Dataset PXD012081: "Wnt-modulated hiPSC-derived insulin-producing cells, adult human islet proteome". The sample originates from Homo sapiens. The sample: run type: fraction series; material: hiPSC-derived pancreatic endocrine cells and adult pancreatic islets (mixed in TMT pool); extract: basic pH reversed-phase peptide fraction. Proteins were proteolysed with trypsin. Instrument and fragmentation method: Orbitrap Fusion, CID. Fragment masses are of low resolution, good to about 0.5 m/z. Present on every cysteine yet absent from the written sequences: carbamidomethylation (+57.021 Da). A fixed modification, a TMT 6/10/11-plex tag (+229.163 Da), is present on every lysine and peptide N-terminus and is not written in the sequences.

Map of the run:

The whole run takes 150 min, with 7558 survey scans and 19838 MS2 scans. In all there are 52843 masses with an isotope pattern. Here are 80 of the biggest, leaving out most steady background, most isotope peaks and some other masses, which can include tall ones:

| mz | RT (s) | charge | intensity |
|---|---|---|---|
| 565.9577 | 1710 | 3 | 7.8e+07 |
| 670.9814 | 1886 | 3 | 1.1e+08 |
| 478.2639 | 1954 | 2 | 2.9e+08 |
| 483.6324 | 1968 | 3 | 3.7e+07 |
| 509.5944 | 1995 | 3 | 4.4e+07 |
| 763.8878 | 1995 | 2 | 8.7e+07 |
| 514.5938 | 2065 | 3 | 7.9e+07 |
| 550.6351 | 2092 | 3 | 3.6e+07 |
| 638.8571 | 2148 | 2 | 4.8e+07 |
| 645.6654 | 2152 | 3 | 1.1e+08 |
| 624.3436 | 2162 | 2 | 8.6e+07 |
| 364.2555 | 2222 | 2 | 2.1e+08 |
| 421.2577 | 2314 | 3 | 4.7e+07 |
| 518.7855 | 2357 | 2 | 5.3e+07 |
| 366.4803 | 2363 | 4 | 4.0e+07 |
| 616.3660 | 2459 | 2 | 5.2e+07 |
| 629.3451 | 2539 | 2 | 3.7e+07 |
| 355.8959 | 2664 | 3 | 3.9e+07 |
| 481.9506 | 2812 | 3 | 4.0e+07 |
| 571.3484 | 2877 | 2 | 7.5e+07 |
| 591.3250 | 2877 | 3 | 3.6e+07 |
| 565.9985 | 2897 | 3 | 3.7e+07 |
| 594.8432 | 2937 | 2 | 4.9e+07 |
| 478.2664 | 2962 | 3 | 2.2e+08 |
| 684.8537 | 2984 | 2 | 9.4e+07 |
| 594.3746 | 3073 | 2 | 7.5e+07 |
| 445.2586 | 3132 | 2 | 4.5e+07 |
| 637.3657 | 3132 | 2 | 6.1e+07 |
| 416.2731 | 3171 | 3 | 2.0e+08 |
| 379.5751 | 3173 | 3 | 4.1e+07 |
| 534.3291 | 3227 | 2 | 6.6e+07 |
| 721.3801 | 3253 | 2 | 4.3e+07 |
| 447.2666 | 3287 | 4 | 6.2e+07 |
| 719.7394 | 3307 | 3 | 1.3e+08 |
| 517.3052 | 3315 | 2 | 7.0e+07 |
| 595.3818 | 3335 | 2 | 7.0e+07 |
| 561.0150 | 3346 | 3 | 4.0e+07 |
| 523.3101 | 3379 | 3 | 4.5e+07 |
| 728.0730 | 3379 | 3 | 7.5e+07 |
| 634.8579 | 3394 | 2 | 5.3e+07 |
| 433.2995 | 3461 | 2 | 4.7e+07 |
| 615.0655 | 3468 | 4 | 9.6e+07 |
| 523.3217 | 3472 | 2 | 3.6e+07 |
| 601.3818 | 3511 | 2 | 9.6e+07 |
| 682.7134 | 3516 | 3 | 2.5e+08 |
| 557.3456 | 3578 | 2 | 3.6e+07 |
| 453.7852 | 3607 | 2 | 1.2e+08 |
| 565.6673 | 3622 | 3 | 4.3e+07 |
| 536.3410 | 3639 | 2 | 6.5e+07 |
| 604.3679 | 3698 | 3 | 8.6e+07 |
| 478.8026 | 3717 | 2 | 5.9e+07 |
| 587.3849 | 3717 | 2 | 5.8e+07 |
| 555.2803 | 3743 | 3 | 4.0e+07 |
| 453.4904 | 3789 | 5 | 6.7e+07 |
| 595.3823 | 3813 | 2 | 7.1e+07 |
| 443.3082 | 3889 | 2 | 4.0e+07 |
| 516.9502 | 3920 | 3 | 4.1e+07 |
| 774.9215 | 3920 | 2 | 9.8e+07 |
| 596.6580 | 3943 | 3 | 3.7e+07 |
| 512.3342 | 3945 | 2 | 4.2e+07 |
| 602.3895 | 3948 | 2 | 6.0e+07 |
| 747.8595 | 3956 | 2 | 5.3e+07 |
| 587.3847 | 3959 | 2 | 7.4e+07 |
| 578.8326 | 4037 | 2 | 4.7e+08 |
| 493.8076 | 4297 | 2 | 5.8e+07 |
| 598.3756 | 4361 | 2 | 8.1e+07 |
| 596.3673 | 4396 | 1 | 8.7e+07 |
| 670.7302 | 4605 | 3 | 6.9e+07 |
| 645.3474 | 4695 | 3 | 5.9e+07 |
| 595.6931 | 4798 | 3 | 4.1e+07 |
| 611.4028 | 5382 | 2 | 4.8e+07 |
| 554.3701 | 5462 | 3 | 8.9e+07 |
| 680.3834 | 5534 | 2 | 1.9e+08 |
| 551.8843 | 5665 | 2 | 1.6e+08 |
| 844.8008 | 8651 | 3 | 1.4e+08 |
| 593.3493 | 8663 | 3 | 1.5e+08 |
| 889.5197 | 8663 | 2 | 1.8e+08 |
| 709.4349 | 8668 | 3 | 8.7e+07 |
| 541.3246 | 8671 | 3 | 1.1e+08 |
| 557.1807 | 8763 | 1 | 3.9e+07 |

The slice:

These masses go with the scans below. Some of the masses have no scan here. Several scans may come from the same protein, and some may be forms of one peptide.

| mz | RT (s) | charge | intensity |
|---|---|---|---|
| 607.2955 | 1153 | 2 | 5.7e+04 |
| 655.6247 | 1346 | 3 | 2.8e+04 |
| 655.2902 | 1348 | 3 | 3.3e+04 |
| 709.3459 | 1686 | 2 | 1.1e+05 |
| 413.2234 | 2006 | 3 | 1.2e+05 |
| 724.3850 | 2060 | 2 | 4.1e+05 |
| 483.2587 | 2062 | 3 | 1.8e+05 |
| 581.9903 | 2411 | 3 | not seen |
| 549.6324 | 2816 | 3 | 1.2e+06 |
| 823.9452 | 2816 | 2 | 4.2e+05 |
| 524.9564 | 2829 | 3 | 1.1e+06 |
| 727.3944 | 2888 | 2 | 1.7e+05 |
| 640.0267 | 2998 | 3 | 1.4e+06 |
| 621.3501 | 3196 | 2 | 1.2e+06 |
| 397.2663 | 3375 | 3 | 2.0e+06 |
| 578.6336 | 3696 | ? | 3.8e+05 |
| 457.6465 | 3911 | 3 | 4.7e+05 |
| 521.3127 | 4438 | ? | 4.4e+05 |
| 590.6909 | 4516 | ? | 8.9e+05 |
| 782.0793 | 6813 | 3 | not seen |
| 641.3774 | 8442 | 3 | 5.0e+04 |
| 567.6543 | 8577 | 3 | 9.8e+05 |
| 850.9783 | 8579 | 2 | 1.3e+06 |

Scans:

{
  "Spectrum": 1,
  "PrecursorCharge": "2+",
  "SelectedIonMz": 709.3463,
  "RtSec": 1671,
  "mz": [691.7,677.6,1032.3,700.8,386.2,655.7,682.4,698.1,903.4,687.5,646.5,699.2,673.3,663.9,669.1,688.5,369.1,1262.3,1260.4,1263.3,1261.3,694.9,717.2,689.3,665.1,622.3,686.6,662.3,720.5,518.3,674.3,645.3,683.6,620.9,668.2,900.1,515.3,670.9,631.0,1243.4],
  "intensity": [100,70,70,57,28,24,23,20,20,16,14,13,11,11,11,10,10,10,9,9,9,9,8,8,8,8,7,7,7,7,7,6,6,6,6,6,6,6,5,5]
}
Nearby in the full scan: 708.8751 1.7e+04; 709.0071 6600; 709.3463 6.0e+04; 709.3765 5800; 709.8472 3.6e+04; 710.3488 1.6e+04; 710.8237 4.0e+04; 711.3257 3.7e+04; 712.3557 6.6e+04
Potential peptides: {"CQQAWEPNR": "99%"}
Protein: Plexin-A2 (PLXNA2, O75051)
Interpreted peaks: 1032.3: b6; 700.8: prec-H2O++; 386.2: y3; 903.4: b5; 646.5: b3; 369.1: y3-NH3; 717.2: b4; 518.3: b2; 515.3: y4; 1243.4: b8

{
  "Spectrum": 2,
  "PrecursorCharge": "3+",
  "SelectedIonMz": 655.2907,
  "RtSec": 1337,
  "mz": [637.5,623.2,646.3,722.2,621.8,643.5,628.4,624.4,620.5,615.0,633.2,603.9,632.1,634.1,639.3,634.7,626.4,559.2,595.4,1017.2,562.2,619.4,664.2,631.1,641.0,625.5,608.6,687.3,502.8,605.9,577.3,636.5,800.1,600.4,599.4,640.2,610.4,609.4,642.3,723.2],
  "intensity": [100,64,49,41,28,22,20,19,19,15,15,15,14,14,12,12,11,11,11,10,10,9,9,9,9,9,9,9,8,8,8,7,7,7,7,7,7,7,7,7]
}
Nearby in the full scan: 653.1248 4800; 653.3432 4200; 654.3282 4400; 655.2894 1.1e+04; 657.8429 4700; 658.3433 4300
Potential peptides: {"CTACPQGCLQCSHR": "90%"}
Protein: Extracellular matrix organizing protein FRAS1 (FRAS1, Q86XX4)
Interpreted peaks: 722.2: b4; 621.8: y10++; 639.3: b9++; 559.2: y4; 562.2: b3; 687.3: y5; 502.8: b7++; 723.2: b4 isotope

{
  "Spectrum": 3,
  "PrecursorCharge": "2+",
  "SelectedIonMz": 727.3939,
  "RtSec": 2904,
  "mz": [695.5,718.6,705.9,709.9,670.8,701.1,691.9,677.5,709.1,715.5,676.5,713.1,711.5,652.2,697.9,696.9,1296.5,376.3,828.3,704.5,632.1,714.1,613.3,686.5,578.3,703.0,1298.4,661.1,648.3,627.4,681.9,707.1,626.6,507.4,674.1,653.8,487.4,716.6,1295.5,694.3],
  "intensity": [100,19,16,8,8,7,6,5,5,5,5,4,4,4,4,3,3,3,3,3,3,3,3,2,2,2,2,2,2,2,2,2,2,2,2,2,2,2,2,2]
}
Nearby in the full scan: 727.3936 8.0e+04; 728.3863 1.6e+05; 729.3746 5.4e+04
Potential peptides: {"QEM[+15.9949]ELAMK": "90%"}
Protein: Protein RUFY3 (RUFY3, Q7L099)
Interpreted peaks: 718.6: prec-H2O++; 376.3: y1; 578.3: y3; 507.4: y2

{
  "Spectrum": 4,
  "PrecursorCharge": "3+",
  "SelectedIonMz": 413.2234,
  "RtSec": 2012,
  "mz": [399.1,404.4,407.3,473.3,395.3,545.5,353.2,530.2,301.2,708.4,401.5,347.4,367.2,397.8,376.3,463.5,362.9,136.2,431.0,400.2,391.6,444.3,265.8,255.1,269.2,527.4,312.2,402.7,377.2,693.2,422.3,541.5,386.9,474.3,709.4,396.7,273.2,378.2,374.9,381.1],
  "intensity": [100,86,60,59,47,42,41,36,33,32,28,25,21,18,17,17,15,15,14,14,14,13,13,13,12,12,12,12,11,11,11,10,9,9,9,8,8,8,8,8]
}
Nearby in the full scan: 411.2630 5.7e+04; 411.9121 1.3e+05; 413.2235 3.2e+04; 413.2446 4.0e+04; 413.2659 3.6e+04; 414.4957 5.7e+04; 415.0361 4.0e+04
Potential peptides: {"TLTYMSHR": "99%"}
Protein: Polycomb protein SUZ12 (SUZ12, Q15022)
Interpreted peaks: 399.1: y3; 407.3: prec-H2O+++; 545.5: b3; 530.2: y4; 708.4: b4; 347.4: y5++; 397.8: y6++; 136.2: immonium Y; 400.2: y3 isotope; 444.3: b2; 265.8: y4++ or y6+++; 527.4: b3-H2O; 312.2: y2; 693.2: y5; 709.4: b4 isotope; 381.1: y3-H2O

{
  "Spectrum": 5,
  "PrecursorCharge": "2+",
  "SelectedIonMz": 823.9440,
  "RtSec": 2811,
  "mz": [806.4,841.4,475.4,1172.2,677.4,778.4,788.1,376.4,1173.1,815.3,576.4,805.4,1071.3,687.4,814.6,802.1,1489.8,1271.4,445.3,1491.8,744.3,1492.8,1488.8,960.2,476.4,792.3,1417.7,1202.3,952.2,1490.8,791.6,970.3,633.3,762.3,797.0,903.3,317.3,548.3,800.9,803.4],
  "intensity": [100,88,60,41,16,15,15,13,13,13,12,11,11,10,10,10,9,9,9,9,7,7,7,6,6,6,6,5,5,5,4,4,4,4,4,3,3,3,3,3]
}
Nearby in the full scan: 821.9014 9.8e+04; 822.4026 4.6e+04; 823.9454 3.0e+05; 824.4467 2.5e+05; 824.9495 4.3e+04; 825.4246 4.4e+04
Potential peptides: {"SQMTEPGPDVK": "99%"}
Protein: Protein IMPACT (IMPACT, Q9P2X3)
Interpreted peaks: 806.4: b5; 841.4: y6; 475.4: y2; 1172.2: b9; 677.4: b4; 778.4: a5; 376.4: y1; 1173.1: b9 isotope; 576.4: b3; 1071.3: y8; 687.4: y4; 814.6: prec-H2O++; 1271.4: b10; 445.3: b2; 744.3: y5; 960.2: b7; 476.4: y2 isotope; 903.3: b6; 317.3: b1; 548.3: a3

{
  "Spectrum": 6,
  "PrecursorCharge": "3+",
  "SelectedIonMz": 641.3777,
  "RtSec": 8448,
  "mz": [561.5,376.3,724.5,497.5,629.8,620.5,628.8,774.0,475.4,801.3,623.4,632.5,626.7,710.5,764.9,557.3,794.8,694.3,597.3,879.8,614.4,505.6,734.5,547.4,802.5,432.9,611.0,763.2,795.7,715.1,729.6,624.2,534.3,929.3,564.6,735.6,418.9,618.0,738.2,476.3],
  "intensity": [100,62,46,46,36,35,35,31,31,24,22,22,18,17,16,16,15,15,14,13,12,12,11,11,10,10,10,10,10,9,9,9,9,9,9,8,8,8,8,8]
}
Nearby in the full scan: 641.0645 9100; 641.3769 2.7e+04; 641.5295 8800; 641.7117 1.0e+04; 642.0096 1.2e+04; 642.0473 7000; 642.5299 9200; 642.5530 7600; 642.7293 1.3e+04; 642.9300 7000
Potential peptides: {"LTLHGLQ[+0.9840]QYYVK": "90%", "LTLHGLQQ[+0.9840]YYVK": "5%"}
Protein: Spliceosome RNA helicase DDX39B (DDX39B, Q13838) (or a close relative)
Interpreted peaks for the leading candidate: 561.5: b8++; 376.3: y1; 724.5: b10++; 497.5: b7++; 774.0: b11++; 475.4: y2; 801.3: y4; 557.3: b3; 694.3: b4; 802.5: y4 isotope; 432.9: b6++; 929.3: y5; 476.3: y2 isotope

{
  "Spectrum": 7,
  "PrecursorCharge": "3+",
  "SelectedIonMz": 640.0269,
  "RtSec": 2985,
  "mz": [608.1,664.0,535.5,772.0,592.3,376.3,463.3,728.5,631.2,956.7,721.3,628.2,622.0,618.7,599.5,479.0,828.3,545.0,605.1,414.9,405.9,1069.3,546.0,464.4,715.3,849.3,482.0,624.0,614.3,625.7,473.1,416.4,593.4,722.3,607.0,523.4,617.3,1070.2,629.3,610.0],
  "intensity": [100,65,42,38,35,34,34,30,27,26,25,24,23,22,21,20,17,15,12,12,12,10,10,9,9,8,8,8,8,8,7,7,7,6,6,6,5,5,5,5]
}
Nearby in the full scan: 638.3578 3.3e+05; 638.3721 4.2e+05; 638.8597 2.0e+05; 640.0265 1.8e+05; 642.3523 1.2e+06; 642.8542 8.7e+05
Potential peptides: {"QQQTLQLQEESK": "99%"}
Protein: Envoplakin (EVPL, Q92817)
Interpreted peaks: 664.0: b9++; 535.5: b7++; 772.0: b11++; 592.3: y3; 376.3: y1; 463.3: y2; 728.5: b10++; 956.7: b6; 721.3: y4; 599.5: b8++; 479.0: b6++; 828.3: b5; 414.9: b5++; 464.4: y2 isotope; 715.3: b4; 849.3: y5; 482.0: y6++; 614.3: b3; 593.4: y3 isotope; 722.3: y4 isotope

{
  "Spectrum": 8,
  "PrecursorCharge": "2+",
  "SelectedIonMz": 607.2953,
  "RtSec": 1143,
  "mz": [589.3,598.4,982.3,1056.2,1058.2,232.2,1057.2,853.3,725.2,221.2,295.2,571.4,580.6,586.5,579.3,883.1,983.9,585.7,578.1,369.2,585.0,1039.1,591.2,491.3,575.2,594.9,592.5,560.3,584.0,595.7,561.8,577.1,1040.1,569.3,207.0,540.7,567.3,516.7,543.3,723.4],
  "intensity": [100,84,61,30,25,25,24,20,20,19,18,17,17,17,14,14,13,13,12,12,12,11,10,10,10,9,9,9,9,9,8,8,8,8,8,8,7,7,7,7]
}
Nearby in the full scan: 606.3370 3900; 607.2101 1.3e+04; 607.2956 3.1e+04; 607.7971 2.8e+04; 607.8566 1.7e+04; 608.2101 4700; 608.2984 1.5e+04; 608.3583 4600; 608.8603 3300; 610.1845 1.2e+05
Potential peptides: {"TCSFQEGR": "99%"}
Protein: Plexin-A2 (PLXNA2, O75051) (or a close relative)
Interpreted peaks: 598.4: prec-H2O++; 982.3: b6; 232.2: y2; 853.3: b5; 725.2: b4; 883.1: y7; 578.1: b3; 1039.1: b7; 491.3: b2; 560.3: b3-H2O; 1040.1: b7 isotope; 723.4: y6

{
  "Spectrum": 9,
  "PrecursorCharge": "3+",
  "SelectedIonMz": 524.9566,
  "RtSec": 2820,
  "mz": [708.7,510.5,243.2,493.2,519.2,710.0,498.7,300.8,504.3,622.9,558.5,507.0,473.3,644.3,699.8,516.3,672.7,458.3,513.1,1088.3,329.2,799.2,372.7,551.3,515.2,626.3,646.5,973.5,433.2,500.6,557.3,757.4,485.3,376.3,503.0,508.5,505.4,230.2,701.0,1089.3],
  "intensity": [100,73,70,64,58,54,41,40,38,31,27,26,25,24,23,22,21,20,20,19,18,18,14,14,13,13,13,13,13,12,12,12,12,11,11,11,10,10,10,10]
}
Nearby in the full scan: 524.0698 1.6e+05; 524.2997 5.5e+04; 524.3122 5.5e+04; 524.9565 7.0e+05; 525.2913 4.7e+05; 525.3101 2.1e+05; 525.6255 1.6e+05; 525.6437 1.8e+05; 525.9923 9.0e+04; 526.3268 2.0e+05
Potential peptides: {"VEVSLSEDRGPR": "99%"}
Protein: Extracellular matrix organizing protein FRAS1 (FRAS1, Q86XX4)
Interpreted peaks: 243.2: y4++; 519.2: prec-H2O+++; 300.8: y5++; 622.9: y11++ or b9++; 558.5: y10++; 644.3: b4; 699.8: b11++; 458.3: b2; 329.2: y3 or b1; 372.7: y10+++; 626.3: b4-H2O; 973.5: b7; 557.3: b3; 757.4: b5; 485.3: y4; 508.5: y9++

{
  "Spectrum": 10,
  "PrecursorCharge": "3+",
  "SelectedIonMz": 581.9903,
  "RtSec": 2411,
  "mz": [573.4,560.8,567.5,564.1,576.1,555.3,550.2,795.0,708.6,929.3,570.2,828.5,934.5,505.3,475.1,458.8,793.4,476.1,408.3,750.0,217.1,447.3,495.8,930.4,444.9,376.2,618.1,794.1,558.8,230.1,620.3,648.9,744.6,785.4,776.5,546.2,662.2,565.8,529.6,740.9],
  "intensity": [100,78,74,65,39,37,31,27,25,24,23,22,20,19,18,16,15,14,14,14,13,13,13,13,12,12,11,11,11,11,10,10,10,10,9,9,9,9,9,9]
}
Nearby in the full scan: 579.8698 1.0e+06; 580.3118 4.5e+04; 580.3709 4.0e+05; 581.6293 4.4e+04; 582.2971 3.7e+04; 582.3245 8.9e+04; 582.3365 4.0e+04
Potential peptides: {"NREGETPLLTASAR": "99%"}
Protein: Death-associated protein kinase 1 (DAPK1, P53355)
Interpreted peaks: 564.1: b8++; 576.1: prec-H2O+++; 828.5: y8; 505.3: y5; 458.8: b6++; 408.3: b5++; 750.0: b12++; 618.1: y6; 620.3: b9++; 785.4: b13++; 776.5: b13-H2O++; 740.9: b12-H2O++

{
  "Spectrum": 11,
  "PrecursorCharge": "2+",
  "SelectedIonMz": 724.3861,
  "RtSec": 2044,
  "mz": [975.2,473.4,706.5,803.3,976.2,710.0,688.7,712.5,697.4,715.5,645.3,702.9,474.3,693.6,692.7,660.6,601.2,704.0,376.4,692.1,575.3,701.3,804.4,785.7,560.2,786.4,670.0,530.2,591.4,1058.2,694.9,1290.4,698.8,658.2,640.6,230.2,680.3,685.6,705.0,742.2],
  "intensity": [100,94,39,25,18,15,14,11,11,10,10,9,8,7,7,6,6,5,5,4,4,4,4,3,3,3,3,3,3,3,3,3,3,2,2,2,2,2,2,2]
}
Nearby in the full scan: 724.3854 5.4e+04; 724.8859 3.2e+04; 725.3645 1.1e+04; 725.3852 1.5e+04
Potential peptides: {"CGQLDGDPK": "99%"}
Protein: Phosphatidylinositol-3,5-bisphosphate 3-phosphatase MTMR6 (MTMR6, Q9Y217)
Interpreted peaks: 975.2: b7; 473.4: y2; 803.3: b5; 976.2: b7 isotope; 715.5: prec-H2O++; 645.3: y4; 474.3: y2 isotope; 376.4: y1; 575.3: b3; 804.4: b5 isotope; 742.2: y5-H2O

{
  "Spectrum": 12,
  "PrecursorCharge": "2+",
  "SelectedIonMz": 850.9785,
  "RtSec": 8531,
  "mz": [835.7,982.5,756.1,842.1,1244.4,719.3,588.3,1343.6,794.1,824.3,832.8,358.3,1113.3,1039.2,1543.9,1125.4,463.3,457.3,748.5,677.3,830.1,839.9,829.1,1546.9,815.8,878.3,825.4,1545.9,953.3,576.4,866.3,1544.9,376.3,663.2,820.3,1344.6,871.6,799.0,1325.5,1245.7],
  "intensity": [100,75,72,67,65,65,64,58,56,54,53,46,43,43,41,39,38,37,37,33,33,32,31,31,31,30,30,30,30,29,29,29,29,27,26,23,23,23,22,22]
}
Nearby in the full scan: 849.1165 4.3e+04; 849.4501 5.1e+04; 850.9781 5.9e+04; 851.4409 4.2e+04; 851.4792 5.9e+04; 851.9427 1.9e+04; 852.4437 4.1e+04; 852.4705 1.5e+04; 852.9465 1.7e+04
Potential peptides: {"QVMMFSATLSK": "99%"}
Protein: Spliceosome RNA helicase DDX39B (DDX39B, Q13838)
Interpreted peaks: 835.7: y6; 982.5: y7; 842.1: prec-H2O++; 1244.4: y9; 719.3: b4; 588.3: b3; 1343.6: y10; 358.3: b1; 1113.3: y8; 1125.4: b8; 463.3: y2; 457.3: b2; 748.5: y5; 677.3: y4; 953.3: b6; 576.4: y3; 866.3: b5; 376.3: y1; 1344.6: y10 isotope; 1325.5: b10

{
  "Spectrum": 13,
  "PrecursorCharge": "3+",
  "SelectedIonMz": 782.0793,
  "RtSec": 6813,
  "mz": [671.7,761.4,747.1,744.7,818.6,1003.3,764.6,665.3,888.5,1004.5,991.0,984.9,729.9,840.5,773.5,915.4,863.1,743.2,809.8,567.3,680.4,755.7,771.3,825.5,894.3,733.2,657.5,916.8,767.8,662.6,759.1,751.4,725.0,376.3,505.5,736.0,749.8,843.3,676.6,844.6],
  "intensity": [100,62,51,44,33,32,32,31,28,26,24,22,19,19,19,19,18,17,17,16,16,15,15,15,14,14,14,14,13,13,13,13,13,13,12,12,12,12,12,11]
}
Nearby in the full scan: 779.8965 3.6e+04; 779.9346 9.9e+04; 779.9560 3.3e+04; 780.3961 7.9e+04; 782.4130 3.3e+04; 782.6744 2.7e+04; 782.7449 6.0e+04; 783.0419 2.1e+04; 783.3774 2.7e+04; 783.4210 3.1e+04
Potential peptides: {"SQIVSVCPPMTHLCEK": "99%"}
Protein: Death-associated protein kinase 1 (DAPK1, P53355)
Interpreted peaks: 671.7: y9++; 761.4: y4-NH3; 1003.3: b7; 665.3: y3; 984.9: b15++; 840.5: b13++; 915.4: y5; 825.5: b6-H2O; 894.3: y13++; 657.5: b4; 751.4: y10++; 376.3: y1; 843.3: b6

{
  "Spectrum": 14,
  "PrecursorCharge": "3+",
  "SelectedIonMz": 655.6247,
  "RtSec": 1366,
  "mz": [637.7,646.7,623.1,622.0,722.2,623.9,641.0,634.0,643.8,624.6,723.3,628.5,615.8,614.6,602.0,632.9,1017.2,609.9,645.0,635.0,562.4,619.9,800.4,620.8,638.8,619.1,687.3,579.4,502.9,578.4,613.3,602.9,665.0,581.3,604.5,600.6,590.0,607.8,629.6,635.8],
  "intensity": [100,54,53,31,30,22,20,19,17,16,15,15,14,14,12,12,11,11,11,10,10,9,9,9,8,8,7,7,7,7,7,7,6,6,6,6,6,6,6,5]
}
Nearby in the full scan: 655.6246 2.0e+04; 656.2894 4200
Potential peptides: {"CTACPQGCLQCSHR as its M+1 isotope": "70%"}
Protein: Extracellular matrix organizing protein FRAS1 (FRAS1, Q86XX4), if the peptide is right
Interpreted peaks: 622.0: y10++; 722.2: b4; 723.3: b4 isotope; 562.4: b3; 800.4: y6; 687.3: y5; 502.9: b7++

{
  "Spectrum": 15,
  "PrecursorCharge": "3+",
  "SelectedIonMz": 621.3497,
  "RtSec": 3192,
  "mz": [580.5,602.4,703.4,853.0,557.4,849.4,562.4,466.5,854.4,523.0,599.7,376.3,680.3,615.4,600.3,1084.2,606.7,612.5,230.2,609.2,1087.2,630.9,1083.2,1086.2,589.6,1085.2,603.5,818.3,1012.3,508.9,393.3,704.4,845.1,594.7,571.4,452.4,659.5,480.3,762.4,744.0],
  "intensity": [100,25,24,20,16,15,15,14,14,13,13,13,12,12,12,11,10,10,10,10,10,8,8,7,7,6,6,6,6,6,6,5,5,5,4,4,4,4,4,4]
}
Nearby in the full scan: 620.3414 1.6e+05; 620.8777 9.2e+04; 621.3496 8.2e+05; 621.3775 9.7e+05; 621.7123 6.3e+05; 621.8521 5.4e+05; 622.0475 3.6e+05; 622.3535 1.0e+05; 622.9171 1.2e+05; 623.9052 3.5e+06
Potential peptides: {"QPRHPSAEGAPEK": "45%"}
Protein: Isoform 2 of Protein FAM107B (FAM107B, Q9H098-2), if the peptide is right
Interpreted peaks: 602.4: y3; 376.3: y1; 615.4: prec-H2O+++; 630.9: b10++; 603.5: y3 isotope

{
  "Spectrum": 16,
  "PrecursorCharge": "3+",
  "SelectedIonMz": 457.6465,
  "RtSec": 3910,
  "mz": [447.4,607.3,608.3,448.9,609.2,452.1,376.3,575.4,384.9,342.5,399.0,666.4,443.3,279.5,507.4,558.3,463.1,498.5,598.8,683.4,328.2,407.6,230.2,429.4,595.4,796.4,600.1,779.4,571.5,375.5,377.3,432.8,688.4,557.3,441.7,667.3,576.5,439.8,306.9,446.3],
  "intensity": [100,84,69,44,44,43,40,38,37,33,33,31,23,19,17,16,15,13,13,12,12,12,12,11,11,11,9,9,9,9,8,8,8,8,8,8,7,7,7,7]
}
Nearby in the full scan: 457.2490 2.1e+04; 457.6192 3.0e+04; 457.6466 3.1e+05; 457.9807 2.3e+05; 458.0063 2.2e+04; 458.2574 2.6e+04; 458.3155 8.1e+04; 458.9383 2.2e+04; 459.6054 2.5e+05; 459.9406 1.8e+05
Potential peptides: {"RLLAIQAK": "99%"}
Protein: Tyrosine-protein kinase BAZ1B (BAZ1B, Q9UIG0)
Interpreted peaks: 447.4: y2; 376.3: y1; 575.4: y3; 342.5: b4++; 399.0: b5++; 558.3: y3-NH3; 463.1: b6++; 498.5: b7++; 683.4: b4; 429.4: y2-H2O; 595.4: b3-NH3; 796.4: b5; 377.3: y1 isotope; 688.4: y4; 557.3: y3-H2O; 576.5: y3 isotope; 306.9: b3++

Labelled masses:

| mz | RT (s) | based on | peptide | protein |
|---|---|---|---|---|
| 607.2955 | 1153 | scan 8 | TCSFQEGR | PLXNA2 (or a close relative) |
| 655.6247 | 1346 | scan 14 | CTACPQGCLQCSHR as its M+1 isotope (uncertain) | FRAS1, if the peptide is right |
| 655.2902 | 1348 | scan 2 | CTACPQGCLQCSHR | FRAS1 |
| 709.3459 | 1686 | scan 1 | CQQAWEPNR | PLXNA2 |
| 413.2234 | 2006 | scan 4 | TLTYMSHR | SUZ12 |
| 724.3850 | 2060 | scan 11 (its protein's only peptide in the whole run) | CGQLDGDPK | MTMR6 (rests on one peptide) |
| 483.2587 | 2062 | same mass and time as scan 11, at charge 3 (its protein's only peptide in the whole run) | CGQLDGDPK | MTMR6 (rests on one peptide) |
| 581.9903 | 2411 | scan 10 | NREGETPLLTASAR | DAPK1 |
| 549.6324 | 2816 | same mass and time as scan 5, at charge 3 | SQMTEPGPDVK | IMPACT |
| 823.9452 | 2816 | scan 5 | SQMTEPGPDVK | IMPACT |
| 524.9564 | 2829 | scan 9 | VEVSLSEDRGPR | FRAS1 |
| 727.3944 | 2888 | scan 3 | QEM[+15.9949]ELAMK | RUFY3 |
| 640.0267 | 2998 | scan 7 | QQQTLQLQEESK | EVPL |
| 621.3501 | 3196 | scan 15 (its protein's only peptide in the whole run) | QPRHPSAEGAPEK (only a guess) | FAM107B, if the peptide is right (rests on one peptide) |
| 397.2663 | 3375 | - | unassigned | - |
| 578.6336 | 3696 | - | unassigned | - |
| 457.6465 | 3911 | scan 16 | RLLAIQAK | BAZ1B |
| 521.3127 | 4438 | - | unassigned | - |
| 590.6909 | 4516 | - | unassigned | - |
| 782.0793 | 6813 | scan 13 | SQIVSVCPPMTHLCEK | DAPK1 |
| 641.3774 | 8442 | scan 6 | LTLHGLQ[+0.9840]QYYVK (site uncertain) | DDX39B (or a close relative) |
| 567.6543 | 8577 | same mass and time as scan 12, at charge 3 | QVMMFSATLSK | DDX39B |
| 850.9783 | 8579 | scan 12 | QVMMFSATLSK | DDX39B |

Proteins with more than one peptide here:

- Scans 1 and 8: 2 peptides of Plexin-A2 (PLXNA2, O75051). These scans cover residues 543-551 and 687-694 of its 1894 residues. 1 of the peptides could also come from a close relative.
- Scans 2 and 9: 2 peptides of Extracellular matrix organizing protein FRAS1 (FRAS1, Q86XX4). These scans cover residues 1049-1062 and 1701-1712 of its 4008 residues. Scan 14 may belong here too.
- Scans 6 and 12: 2 peptides of Spliceosome RNA helicase DDX39B (DDX39B, Q13838). These scans cover residues 223-233 and 257-268 of its 428 residues. 1 of the peptides could also come from a close relative.
- Scans 10 and 13: 2 peptides of Death-associated protein kinase 1 (DAPK1, P53355). These scans cover residues 508-521 and 953-968 of its 1430 residues.